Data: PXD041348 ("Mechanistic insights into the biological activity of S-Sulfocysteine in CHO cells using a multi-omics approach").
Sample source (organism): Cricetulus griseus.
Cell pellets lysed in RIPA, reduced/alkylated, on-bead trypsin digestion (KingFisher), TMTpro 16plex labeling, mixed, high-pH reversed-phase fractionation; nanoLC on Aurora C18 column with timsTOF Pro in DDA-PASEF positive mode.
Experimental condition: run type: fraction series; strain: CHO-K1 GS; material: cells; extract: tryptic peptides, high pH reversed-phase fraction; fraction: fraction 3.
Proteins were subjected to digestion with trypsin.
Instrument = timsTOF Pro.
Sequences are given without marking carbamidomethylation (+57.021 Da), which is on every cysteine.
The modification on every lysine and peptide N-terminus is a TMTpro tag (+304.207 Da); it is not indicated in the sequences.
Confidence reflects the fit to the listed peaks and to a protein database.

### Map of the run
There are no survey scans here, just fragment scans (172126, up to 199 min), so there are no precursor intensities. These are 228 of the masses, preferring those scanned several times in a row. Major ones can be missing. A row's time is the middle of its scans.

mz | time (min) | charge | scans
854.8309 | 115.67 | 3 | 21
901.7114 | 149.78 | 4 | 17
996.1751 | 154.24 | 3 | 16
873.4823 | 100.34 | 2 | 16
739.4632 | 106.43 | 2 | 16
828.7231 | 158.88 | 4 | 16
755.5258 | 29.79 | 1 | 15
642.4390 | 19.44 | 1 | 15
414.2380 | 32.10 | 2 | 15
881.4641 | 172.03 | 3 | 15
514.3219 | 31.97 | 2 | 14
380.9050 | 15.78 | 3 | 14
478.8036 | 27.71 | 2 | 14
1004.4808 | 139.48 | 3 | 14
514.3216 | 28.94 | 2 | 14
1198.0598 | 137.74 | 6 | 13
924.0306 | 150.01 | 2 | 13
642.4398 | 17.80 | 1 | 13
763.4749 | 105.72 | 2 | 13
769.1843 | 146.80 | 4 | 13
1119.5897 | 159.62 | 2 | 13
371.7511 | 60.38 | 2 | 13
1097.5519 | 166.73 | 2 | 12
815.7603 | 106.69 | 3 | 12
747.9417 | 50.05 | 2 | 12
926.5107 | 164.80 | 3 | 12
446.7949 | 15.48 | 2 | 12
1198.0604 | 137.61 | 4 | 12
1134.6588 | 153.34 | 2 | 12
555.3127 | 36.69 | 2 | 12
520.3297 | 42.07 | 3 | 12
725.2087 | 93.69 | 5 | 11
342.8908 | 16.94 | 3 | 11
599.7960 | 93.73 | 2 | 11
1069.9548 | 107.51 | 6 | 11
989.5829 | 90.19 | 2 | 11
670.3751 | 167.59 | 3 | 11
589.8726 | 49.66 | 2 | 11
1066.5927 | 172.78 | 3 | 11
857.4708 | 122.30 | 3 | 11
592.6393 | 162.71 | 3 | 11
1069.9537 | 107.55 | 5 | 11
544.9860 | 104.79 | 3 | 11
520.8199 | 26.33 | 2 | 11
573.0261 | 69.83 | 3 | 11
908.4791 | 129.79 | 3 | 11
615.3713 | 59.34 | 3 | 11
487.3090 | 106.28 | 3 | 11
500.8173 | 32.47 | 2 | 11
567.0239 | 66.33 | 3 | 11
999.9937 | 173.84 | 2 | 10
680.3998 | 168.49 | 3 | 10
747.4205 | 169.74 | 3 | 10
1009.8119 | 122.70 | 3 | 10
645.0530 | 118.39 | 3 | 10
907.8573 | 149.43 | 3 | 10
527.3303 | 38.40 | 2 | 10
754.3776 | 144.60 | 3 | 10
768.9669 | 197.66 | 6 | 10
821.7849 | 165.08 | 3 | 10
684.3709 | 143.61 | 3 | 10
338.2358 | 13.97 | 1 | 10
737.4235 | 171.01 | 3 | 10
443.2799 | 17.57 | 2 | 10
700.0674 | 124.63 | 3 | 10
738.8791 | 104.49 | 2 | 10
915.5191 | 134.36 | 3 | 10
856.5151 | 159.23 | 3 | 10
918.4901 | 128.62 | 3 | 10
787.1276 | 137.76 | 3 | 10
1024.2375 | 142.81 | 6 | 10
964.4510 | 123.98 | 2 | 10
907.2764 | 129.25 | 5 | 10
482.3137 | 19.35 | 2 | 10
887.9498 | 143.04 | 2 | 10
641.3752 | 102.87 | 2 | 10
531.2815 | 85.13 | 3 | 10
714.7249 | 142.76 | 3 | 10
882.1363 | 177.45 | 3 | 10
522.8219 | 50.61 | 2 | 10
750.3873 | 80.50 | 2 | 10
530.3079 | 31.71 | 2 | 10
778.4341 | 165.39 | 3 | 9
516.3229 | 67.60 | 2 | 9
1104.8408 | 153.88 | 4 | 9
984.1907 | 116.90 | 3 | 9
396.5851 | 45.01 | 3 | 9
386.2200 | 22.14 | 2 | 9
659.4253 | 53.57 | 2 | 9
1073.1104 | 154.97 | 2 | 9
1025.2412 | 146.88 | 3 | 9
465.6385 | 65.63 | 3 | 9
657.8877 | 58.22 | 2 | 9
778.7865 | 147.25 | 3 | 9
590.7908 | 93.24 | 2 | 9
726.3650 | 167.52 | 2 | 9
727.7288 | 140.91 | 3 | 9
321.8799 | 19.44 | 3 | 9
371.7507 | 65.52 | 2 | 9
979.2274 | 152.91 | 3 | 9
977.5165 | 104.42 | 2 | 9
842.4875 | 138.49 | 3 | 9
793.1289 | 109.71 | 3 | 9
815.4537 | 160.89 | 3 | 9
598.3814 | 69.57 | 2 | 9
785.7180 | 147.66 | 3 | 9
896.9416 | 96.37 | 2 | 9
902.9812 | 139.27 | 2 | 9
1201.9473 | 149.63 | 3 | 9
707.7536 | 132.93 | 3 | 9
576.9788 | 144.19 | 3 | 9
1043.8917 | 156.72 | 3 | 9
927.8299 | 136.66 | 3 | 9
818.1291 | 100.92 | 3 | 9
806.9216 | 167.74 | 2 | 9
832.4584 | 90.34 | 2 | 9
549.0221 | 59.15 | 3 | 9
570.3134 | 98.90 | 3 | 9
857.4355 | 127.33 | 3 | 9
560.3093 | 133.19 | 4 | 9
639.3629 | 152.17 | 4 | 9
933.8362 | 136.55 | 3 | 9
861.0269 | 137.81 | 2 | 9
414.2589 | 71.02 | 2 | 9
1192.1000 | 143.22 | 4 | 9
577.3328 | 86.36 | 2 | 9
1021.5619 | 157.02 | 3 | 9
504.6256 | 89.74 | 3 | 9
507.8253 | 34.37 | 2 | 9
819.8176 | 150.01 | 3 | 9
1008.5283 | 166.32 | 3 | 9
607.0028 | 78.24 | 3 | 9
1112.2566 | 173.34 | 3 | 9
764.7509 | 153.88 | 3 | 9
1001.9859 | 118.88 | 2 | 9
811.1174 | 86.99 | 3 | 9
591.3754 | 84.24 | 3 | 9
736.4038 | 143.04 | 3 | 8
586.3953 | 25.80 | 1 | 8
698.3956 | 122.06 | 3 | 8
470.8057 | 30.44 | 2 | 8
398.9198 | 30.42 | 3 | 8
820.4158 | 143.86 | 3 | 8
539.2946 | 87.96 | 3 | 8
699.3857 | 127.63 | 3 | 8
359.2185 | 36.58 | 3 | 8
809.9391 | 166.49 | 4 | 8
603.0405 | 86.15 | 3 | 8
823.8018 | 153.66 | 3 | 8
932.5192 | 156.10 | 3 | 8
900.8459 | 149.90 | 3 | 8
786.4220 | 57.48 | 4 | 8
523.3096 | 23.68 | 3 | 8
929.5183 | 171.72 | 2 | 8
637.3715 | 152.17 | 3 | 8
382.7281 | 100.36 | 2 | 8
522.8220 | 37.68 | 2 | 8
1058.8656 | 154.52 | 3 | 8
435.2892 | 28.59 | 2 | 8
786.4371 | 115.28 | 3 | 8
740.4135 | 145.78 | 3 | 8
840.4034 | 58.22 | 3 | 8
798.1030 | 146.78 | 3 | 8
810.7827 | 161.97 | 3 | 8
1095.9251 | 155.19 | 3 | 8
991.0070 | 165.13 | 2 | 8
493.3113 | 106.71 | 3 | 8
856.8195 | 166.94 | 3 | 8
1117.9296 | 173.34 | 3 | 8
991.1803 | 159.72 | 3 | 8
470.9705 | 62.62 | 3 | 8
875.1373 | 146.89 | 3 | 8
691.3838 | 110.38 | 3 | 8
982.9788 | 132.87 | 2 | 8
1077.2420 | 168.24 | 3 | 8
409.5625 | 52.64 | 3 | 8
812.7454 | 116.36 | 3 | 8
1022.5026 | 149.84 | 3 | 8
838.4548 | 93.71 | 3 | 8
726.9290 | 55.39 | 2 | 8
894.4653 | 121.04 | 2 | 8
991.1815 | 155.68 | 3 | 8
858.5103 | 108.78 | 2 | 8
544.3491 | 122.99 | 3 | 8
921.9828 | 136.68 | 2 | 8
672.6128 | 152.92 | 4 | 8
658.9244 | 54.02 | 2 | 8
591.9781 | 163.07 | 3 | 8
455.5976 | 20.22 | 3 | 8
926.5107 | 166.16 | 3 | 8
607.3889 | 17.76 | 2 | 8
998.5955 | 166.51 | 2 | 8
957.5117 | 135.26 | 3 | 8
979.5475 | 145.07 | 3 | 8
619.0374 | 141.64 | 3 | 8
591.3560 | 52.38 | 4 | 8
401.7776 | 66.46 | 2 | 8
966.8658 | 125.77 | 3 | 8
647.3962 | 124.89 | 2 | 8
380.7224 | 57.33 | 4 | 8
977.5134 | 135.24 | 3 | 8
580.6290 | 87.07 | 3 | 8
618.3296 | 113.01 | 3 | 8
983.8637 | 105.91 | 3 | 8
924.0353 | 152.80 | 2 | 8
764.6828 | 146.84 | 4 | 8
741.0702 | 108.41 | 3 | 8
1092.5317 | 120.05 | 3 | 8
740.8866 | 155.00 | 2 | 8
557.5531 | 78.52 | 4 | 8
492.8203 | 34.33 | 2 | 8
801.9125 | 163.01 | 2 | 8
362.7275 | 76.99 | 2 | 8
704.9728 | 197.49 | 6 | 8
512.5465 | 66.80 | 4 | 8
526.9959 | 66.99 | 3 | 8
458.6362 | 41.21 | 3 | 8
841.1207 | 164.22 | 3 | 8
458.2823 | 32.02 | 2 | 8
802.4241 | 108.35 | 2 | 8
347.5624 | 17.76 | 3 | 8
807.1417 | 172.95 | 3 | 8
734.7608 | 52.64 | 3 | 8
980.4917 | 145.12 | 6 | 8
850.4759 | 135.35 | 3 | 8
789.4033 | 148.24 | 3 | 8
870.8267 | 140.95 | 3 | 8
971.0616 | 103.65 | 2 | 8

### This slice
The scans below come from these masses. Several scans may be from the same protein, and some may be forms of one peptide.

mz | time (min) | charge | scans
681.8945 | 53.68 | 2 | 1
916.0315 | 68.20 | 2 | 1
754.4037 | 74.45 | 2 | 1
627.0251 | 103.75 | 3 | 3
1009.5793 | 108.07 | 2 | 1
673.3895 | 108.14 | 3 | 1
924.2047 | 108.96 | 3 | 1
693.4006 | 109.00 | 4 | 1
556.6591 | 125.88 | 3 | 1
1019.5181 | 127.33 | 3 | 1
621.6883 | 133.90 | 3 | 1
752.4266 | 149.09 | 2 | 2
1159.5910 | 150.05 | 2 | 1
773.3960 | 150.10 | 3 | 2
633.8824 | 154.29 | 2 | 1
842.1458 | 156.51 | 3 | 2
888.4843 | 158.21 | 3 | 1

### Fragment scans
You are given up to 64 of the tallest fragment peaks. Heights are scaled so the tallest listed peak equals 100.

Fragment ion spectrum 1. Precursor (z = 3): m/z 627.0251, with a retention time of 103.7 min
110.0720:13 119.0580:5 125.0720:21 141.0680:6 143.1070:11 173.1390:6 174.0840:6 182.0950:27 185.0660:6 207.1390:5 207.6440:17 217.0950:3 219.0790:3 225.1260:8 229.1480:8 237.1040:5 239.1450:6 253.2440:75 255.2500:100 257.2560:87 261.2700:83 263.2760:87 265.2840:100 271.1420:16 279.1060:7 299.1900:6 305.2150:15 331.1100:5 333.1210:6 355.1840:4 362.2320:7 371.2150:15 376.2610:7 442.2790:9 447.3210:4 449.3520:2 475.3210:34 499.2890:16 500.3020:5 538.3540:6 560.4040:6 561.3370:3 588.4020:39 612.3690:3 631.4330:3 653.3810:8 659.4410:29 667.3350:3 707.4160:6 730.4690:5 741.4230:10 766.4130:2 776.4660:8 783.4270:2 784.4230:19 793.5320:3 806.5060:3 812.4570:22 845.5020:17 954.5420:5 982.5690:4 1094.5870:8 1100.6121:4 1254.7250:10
Sequence: HGLEAIGIMDSK
Confidence: highly likely, 90%
From: U6 snRNA-associated Sm-like protein LSm2 (H671_1g2778, A0A061IM03)
Fragment ions: b5 (812.46); y4 (784.42); b4++ (371.22); whole tag (305.22); H immonium (110.07); b4 (741.42); b1 (442.28); y3 (653.38); y2 (538.35); b7 (982.57); y4-H2O (766.41)

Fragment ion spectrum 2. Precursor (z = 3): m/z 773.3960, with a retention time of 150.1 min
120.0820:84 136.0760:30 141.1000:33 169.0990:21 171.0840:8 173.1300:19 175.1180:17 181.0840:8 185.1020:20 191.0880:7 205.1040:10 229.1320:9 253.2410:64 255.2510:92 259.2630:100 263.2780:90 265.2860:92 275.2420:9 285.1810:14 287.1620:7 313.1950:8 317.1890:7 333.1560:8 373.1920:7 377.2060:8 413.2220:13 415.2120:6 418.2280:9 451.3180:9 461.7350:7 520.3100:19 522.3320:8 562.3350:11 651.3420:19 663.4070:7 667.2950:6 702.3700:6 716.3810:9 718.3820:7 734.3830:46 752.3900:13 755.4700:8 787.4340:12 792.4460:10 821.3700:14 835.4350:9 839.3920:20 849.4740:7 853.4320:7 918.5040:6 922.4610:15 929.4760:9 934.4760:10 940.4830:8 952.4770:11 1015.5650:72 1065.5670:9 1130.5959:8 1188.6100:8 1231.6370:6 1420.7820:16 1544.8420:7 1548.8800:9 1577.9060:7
Sequence: SQMTTSFTDPAISMDLLR
Confidence: almost certain, 99%
From: Deoxynucleotidyltransferase terminal-interacting protein 1 (Dnttip1, A0A9J7GC99)
Fragment ions: F immonium (120.08); y9 (1015.57); y6 (734.38); b3 (651.34); b2 (520.31); y1 (175.12); b6-H2O (922.46); b4 (752.39); b5-H2O (835.44); y6-H2O (716.38); b8 (1188.61); b6 (940.48); y10 (1130.60); b5 (853.43); y11 (1231.64); y8 (918.50)

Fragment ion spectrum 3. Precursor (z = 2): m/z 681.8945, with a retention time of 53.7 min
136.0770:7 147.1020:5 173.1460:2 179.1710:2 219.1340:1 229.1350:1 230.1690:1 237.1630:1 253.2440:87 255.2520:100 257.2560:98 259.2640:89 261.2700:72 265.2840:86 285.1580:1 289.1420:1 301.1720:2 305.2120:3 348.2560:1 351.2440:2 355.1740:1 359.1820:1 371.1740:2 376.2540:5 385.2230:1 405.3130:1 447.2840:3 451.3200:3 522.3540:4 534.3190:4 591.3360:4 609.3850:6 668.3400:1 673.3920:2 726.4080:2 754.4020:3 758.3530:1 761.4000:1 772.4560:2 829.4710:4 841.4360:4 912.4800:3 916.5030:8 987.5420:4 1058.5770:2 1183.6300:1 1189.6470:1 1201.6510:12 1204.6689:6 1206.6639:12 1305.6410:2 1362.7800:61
Sequence: AASGYSAK
Confidence: highly likely, 90%
From: U6 snRNA-associated Sm-like protein LSm2 (H671_1g2778, A0A061IM03)
Fragment ions: precursor (1362.78); y6 (916.50); Y immonium (136.08); y3 (609.39); b1 (376.25); b4 (591.34); y7 (987.54); y2 (522.35); y5 (829.47); b6 (841.44); b3 (534.32); b5 (754.40); b2 (447.28); whole tag (305.21); y1 (451.32); b7 (912.48); a5 (726.41); precursor-NH3++ (673.39); y4 (772.46); a1 (348.26)

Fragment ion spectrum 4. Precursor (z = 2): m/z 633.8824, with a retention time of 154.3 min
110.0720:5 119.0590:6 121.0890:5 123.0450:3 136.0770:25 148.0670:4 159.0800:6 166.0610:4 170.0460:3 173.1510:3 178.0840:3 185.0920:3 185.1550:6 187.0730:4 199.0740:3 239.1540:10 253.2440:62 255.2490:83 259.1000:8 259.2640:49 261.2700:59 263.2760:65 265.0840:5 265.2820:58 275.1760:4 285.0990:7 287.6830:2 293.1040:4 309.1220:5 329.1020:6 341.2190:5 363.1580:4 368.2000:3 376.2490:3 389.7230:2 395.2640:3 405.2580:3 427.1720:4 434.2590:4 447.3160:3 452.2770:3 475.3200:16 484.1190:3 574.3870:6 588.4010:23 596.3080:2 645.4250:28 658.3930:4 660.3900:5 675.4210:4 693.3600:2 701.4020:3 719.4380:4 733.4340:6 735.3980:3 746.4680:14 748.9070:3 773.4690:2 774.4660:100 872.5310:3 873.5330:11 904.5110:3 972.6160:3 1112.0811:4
Sequence: AVLGEVVLY
Confidence: highly likely, 95%
From: U6 snRNA-associated Sm-like protein LSm2 (H671_1g2778, A0A061IM03)
Fragment ions: b5 (774.47); b4 (645.43); Y immonium (136.08); b3 (588.40); b2 (475.32); a5 (746.47); b6 (873.53); b7 (972.62); b1 (376.25)

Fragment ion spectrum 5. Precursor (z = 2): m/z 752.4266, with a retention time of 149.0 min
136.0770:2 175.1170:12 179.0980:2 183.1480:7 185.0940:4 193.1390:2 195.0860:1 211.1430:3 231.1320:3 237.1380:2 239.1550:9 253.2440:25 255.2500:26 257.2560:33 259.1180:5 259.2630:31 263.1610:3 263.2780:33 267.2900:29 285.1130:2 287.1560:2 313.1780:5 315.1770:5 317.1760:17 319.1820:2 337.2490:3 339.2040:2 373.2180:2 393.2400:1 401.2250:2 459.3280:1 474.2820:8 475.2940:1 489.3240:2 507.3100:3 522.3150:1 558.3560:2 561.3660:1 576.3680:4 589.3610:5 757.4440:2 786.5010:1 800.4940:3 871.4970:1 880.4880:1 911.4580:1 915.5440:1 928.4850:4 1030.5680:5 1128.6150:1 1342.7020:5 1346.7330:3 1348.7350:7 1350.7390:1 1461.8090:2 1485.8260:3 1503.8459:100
Sequence: ALSPLEDWLR
Confidence: highly likely, 90%
From: U6 snRNA-associated Sm-like protein LSm2 (H671_1g2778, A0A061IM03)
Fragment ions: precursor (1503.85); y1 (175.12); y3 (474.28); b7 (1030.57); b3 (576.37); y7 (928.49); b3-H2O (558.36); b6 (915.54); b5 (786.50); y9 (1128.62); y7-NH3 (911.46)

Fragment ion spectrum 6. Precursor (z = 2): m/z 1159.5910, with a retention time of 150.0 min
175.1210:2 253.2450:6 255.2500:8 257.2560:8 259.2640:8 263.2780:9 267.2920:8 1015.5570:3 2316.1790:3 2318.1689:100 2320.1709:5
Sequence: SQMTTSFTDPAISMDLLR
Confidence: about even, 60%
From: Deoxynucleotidyltransferase terminal-interacting protein 1 (Dnttip1, A0A9J7GC99), if the peptide is right
Fragment ions: precursor (2318.17); y9 (1015.56); y1 (175.12)

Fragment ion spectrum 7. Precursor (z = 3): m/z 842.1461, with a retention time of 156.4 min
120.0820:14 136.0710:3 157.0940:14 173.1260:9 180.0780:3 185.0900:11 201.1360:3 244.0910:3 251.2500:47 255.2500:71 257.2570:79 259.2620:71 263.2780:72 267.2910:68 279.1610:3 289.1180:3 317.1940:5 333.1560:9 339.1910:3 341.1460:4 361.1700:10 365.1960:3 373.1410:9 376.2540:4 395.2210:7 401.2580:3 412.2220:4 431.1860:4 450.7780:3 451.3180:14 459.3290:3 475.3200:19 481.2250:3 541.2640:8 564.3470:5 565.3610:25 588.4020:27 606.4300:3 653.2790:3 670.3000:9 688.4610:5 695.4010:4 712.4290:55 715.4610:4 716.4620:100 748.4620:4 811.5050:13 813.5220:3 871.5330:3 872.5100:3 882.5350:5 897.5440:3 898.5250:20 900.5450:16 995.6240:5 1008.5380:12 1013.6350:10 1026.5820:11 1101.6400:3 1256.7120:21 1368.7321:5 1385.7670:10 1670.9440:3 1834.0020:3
Sequence: AVLQPSINEEIQSVFNK
Confidence: almost certain, 99%
From: Deoxynucleotidyltransferase terminal-interacting protein 1 (Dnttip1, A0A9J7GC99)
Fragment ions: b4 (716.46); y3 (712.43); b3 (588.40); y2 (565.36); b9 (1256.71); y5 (898.53); b2 (475.32); b6 (900.55); F immonium (120.08); y1 (451.32); y4 (811.51); y6 (1026.58); b7 (1013.64); b10 (1385.77); int(PSINEE) (670.30); int(PSINE) (541.26); a4 (688.46); b7-H2O (995.62); b10-NH3 (1368.73); b6-H2O (882.54); b1 (376.25); y3-NH3 (695.40); b5 (813.52)

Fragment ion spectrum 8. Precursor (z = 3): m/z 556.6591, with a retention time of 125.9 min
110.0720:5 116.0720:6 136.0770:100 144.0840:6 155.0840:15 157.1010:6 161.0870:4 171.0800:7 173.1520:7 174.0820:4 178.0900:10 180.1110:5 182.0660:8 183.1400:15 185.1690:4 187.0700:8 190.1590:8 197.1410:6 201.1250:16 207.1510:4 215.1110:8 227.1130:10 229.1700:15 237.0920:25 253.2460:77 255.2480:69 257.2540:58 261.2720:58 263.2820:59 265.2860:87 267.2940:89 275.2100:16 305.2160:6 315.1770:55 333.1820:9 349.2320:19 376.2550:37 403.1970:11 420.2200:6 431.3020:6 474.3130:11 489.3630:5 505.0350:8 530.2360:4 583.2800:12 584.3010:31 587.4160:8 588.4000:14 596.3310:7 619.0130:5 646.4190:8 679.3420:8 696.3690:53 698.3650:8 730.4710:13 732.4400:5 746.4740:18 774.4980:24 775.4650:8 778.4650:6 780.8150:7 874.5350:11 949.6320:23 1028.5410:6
Sequence: AVLGEVVLYSGTR
Confidence: almost certain, 99%
From: U6 snRNA-associated Sm-like protein LSm2 (H671_1g2778, A0A061IM03)
Fragment ions: Y immonium (136.08); y3-H2O (315.18); y6 (696.37); b1 (376.26); b3 (588.40); y5 (583.28); y4-NH3 (403.20); y3 (333.18); y6-NH3 (679.34); whole tag (305.22); y4 (420.22)

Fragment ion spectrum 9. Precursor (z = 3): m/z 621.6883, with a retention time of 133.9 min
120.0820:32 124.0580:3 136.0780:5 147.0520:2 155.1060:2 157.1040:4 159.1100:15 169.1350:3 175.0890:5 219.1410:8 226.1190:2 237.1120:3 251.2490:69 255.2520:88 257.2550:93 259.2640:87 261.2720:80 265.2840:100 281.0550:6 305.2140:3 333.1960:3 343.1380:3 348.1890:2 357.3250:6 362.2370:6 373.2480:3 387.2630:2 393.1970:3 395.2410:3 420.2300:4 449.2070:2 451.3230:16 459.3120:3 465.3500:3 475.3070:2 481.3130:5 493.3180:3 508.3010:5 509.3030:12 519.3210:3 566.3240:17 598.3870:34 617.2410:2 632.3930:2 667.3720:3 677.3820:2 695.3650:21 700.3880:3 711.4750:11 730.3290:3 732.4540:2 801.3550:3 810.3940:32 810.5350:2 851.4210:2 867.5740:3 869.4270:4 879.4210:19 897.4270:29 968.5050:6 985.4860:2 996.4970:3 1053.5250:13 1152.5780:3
Sequence: GFGEDSVGVIFK
Confidence: almost certain, 99%
From: Phosphatidylinositol 4,5-bisphosphate 3-kinase catalytic subunit beta isoform (H671_4g12029, A0A061I7L5)
Fragment ions: y2 (598.39); F immonium (120.08); b5 (810.39); b6 (897.43); b4 (695.37); b6-H2O (879.42); b3 (566.32); y1 (451.32); b8 (1053.53); b2 (509.30); y3 (711.48); a7 (968.51); b1 (362.24); a2 (481.31); a6 (869.43); y5 (867.57); b9 (1152.58); a4 (667.37); whole tag (305.21); b7 (996.50); y6-NH3++ (475.31); y4 (810.54)

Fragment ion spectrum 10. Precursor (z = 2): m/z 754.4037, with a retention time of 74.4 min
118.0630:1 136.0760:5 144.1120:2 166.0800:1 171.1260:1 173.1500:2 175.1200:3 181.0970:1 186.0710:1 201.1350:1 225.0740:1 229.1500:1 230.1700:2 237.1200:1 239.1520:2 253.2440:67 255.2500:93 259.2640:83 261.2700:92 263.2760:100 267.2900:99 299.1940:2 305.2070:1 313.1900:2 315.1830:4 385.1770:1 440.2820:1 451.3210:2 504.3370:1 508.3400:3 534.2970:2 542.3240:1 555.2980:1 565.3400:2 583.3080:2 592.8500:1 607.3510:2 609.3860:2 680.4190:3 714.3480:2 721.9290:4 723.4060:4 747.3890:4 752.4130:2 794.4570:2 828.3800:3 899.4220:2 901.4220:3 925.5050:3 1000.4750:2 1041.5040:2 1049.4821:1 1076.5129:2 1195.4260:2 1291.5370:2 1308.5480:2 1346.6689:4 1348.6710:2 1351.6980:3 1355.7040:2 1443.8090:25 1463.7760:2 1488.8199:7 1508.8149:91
Sequence: DYMNATGK
Confidence: highly likely, 90%
From: Nicotinamide-nucleotide adenylyltransferase (Nmnat1, A0A9J7K2S8)
Fragment ions: Y immonium (136.08); y4 (680.42); y6 (925.51); y2 (508.34); b4 (828.38); b3 (714.35); b2 (583.31); b6 (1000.48); y5 (794.46); b5 (899.42); y3 (609.39); y1 (451.32)

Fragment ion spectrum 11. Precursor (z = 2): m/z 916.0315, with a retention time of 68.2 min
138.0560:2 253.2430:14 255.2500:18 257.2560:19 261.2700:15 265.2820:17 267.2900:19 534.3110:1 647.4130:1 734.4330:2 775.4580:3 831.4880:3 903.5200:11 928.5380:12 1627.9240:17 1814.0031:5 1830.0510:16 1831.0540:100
Sequence: TQLQQPPPGEK
Confidence: highly likely, 90%
From: U6 snRNA-associated Sm-like protein LSm2 (H671_1g2778, A0A061IM03)
Fragment ions: precursor (1831.05); y6 (928.54); b5 (903.52); y5 (831.49); b4 (775.46); y4 (734.43); b2 (534.31); b3 (647.41)

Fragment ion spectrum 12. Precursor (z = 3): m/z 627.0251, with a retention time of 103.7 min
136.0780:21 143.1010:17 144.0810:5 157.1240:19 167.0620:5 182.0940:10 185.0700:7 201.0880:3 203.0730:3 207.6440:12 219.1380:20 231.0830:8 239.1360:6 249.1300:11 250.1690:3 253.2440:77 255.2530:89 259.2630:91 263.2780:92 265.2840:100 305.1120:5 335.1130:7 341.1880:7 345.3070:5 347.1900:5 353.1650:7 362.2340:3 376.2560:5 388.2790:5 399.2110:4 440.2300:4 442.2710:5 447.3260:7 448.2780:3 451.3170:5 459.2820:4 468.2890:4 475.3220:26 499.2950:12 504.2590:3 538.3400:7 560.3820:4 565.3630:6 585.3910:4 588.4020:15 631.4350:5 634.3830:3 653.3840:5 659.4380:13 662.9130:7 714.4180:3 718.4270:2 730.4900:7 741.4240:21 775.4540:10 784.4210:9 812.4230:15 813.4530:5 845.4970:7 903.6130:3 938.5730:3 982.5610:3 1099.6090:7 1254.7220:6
The same precursor as scan 1 and at about the same time. Recurring here: scan 1's b1, b4, b7, y3 and y4.
Sequence: HGLEAIGIMDSK
Confidence: highly likely, 90%
From: U6 snRNA-associated Sm-like protein LSm2 (H671_1g2778, A0A061IM03)
Fragment ions: b4 (741.42); b2 (499.30); y4 (784.42); y3 (653.38); y1 (451.32); b1 (442.27); b7 (982.56)

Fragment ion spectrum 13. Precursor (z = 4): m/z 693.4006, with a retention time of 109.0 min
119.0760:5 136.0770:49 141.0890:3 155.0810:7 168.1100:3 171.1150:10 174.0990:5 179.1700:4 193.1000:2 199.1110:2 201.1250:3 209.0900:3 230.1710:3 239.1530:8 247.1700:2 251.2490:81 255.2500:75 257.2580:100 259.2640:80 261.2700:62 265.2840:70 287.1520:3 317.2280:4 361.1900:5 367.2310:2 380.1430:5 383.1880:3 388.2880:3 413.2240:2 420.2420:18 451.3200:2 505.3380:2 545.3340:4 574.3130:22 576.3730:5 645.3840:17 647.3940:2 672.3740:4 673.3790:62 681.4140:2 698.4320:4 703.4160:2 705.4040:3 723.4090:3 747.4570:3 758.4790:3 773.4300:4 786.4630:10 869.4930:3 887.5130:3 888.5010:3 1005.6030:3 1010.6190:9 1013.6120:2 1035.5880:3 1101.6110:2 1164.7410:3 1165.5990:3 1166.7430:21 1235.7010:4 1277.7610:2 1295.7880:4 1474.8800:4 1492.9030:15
Sequence: DPGVITYDLPTQPGEKK
Confidence: almost certain, 99%
From: U6 snRNA-associated Sm-like protein LSm2 (H671_1g2778, A0A061IM03)
Fragment ions: b4 (673.38); Y immonium (136.08); b3 (574.31); y5 (1166.74); b1 (420.24); a4 (645.38); y8 (1492.90); b5 (786.46); int(TYD) (380.14); y8-H2O (1474.88); y7++ (698.43); b6-H2O (869.49); b6 (887.51); b8 (1165.60); y1 (451.32); int(PGVI) (367.23); y6-NH3 (1277.76)

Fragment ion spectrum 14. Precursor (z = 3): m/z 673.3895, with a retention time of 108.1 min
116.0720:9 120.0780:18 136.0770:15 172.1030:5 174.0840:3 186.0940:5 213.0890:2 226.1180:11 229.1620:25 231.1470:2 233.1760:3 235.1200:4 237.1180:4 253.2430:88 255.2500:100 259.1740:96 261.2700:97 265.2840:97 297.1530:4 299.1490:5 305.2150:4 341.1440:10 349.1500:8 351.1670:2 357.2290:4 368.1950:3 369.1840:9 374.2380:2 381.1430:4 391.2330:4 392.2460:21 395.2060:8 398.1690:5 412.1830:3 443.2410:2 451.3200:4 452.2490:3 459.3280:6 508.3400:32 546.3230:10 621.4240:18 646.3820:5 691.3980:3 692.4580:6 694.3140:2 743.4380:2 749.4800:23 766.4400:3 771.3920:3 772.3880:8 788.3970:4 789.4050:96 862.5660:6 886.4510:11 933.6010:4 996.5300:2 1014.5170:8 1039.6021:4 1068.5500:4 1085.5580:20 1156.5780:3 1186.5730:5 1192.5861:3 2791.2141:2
Sequence: SPGQDPQAALGALGK
Confidence: almost certain, 99%
From: U6 snRNA-associated Sm-like protein LSm2 (H671_1g2778, A0A061IM03)
Fragment ions: b5 (789.41); y2 (508.34); y5 (749.48); b1 (392.25); b8 (1085.56); y3 (621.42); b6 (886.45); b3 (546.32); int(QDP) (341.14); b7 (1014.52); b5-NH3 (772.39); y4 (692.46); y6 (862.57); int(PGQD) (398.17); whole tag (305.22); int(PQA) (297.15); y1 (451.32); y7 (933.60); int(DPQA) (412.18); b9 (1156.58); int(PQAA) (368.20); b5-H2O (771.39)

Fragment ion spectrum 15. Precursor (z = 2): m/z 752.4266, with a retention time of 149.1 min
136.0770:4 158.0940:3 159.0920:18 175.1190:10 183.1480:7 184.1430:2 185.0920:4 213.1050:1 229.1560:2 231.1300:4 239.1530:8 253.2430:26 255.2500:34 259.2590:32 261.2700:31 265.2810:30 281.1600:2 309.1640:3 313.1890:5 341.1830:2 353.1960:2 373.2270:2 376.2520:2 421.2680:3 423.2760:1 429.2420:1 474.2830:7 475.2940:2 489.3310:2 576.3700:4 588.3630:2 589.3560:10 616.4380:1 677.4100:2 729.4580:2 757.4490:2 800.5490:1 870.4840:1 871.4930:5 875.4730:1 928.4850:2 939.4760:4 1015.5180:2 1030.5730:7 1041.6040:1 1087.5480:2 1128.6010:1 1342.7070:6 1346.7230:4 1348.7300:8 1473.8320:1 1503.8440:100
Same precursor as scan 5 and at about the same time. The peaks in common include that scan's b3, b7, y1, y3, y7 and y9.
Sequence: ALSPLEDWLR
Confidence: highly likely, 90%
From: U6 snRNA-associated Sm-like protein LSm2 (H671_1g2778, A0A061IM03)
Fragment ions: precursor (1503.84); W immonium (159.09); y1 (175.12); y3 (474.28); b7 (1030.57); b3 (576.37); y1-NH3 (158.09); b1 (376.25); y8 (1015.52); b2 (489.33); y7 (928.49); y9 (1128.60)

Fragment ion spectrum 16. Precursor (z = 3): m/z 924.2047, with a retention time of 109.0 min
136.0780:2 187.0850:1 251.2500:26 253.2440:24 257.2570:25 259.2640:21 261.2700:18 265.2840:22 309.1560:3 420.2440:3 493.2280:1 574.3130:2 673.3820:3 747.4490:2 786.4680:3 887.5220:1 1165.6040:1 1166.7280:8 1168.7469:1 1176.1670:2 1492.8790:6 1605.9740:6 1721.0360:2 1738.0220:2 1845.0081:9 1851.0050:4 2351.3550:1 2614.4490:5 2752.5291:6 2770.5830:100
Same neutral mass as scan 13, at another charge and at about the same time. Recurring here: that scan's b1, b3, b4, b5, b6, b8, y5 and y8.
Sequence: DPGVITYDLPTQPGEKK
Confidence: highly likely, 90%
From: U6 snRNA-associated Sm-like protein LSm2 (H671_1g2778, A0A061IM03)
Fragment ions: precursor (2770.58); y5 (1166.73); y9 (1605.97); y8 (1492.88); b5 (786.47); b4 (673.38); b1 (420.24); Y immonium (136.08); y10 (1721.04); y16++ (1176.17); b3 (574.31); b6 (887.52); y16 (2351.36); b8 (1165.60)

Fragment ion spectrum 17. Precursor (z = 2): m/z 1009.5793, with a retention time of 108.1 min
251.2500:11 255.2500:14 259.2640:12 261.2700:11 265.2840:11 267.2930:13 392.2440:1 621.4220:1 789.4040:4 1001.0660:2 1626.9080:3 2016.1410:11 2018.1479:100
The same neutral mass as scan 14, in a different charge state and at about the same time. Recurring here: that scan's b1, b5 and y3.
Sequence: SPGQDPQAALGALGK
Confidence: about even, 60%
From: U6 snRNA-associated Sm-like protein LSm2 (H671_1g2778, A0A061IM03), if the peptide is right
Fragment ions: precursor (2018.15); b5 (789.40); y14 (1626.91); precursor-NH3++ (1001.07); b1 (392.24); y3 (621.42)

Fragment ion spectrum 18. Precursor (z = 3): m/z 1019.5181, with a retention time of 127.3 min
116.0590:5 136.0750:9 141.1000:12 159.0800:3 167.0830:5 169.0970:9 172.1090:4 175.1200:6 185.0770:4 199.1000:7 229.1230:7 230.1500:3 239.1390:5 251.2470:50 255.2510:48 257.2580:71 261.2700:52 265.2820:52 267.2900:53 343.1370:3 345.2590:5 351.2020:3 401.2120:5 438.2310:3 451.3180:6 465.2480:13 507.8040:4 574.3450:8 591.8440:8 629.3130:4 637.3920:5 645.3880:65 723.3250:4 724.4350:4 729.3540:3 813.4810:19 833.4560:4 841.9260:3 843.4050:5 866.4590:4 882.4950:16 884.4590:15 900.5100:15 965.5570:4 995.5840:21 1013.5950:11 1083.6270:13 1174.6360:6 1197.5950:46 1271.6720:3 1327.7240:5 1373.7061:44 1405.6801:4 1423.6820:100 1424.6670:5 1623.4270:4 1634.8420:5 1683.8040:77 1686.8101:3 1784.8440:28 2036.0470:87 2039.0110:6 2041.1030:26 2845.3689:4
Sequence: TPAAPASLCVTPYPEPSECSWK
Confidence: almost certain, 99%
From: U6 snRNA-associated Sm-like protein LSm2 (H671_1g2778, A0A061IM03)
Fragment ions: y9 (1423.68); y11 (1683.80); b4 (645.39); y7 (1197.60); y12 (1784.84); b8-H2O (995.58); b6 (813.48); b7-H2O (882.50); y4 (884.46); b7 (900.51); b8 (1013.60); Y immonium (136.08); b3 (574.35); y1 (451.32); y2 (637.39); y3 (724.44); y4-H2O (866.46); y9-H2O (1405.68)

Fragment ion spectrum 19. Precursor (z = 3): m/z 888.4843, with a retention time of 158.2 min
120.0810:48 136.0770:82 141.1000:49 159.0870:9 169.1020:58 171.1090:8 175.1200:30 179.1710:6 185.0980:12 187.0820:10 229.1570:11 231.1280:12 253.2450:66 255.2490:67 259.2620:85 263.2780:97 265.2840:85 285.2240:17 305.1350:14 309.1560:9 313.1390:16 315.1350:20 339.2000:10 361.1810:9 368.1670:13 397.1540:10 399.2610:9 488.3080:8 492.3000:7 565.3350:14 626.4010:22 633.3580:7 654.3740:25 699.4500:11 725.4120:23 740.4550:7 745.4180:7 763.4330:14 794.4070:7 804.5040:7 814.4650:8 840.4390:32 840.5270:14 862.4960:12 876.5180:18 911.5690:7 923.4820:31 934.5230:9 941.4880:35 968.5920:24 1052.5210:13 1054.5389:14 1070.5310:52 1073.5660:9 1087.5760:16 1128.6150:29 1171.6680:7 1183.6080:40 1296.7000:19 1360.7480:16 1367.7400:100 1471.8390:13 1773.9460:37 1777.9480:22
Sequence: VSYADTELIPAACGATLPALGLR
Confidence: almost certain, 99%
From: U6 snRNA-associated Sm-like protein LSm2 (H671_1g2778, A0A061IM03)
Fragment ions: y14 (1367.74); Y immonium (136.08); b7 (1070.53); b8 (1183.61); b6 (941.49); b5 (840.44); b6-H2O (923.48); y1 (175.12); y11 (1128.62); b3 (654.37); y10 (968.59); b4 (725.41); y6 (626.40); b9 (1296.70); y8 (840.53); b7-H2O (1052.52); int(PALG) (339.20); y9 (911.57)

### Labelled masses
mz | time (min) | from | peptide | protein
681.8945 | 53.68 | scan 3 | AASGYSAK | U6 snRNA-associated Sm-like protein LSm2 (A0A061IM03)
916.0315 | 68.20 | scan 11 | TQLQQPPPGEK | U6 snRNA-associated Sm-like protein LSm2 (A0A061IM03)
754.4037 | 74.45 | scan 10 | DYMNATGK | Nmnat1
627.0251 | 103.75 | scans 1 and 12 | HGLEAIGIMDSK | U6 snRNA-associated Sm-like protein LSm2 (A0A061IM03)
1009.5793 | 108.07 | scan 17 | SPGQDPQAALGALGK (uncertain) | U6 snRNA-associated Sm-like protein LSm2 (A0A061IM03), if the peptide is right
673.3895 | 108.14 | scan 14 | SPGQDPQAALGALGK | U6 snRNA-associated Sm-like protein LSm2 (A0A061IM03)
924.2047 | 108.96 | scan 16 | DPGVITYDLPTQPGEKK | U6 snRNA-associated Sm-like protein LSm2 (A0A061IM03)
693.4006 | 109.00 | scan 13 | DPGVITYDLPTQPGEKK | U6 snRNA-associated Sm-like protein LSm2 (A0A061IM03)
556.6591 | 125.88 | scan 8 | AVLGEVVLYSGTR | U6 snRNA-associated Sm-like protein LSm2 (A0A061IM03)
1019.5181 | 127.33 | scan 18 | TPAAPASLCVTPYPEPSECSWK | U6 snRNA-associated Sm-like protein LSm2 (A0A061IM03)
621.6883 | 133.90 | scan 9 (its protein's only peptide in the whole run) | GFGEDSVGVIFK | Phosphatidylinositol 4,5-bisphosphate 3-kinase catalytic subunit beta isoform (A0A061I7L5) (rests on one peptide)
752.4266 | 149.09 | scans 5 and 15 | ALSPLEDWLR | U6 snRNA-associated Sm-like protein LSm2 (A0A061IM03)
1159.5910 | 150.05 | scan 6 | SQMTTSFTDPAISMDLLR (uncertain) | Dnttip1, if the peptide is right
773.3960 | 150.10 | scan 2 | SQMTTSFTDPAISMDLLR | Dnttip1
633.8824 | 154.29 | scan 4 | AVLGEVVLY | U6 snRNA-associated Sm-like protein LSm2 (A0A061IM03)
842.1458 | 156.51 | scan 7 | AVLQPSINEEIQSVFNK | Dnttip1
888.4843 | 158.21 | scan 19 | VSYADTELIPAACGATLPALGLR | U6 snRNA-associated Sm-like protein LSm2 (A0A061IM03)

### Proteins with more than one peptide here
- Scans 1, 3, 4, 5, 8, 11, 12, 13, 14, 15, 16, 18 and 19: 10 peptides of U6 snRNA-associated Sm-like protein LSm2 (H671_1g2778, A0A061IM03). These scans cover residues 324-371, 426-438, 477-487, 498-514, 831-842, 1333-1354 and 1477-1484 of its 2389 residues. Scan 17 may belong here too.
- Scans 2 and 7: 2 peptides of Deoxynucleotidyltransferase terminal-interacting protein 1 (Dnttip1, A0A9J7GC99). These scans cover residues 54-88 of its 329 residues. Scan 6 may belong here too.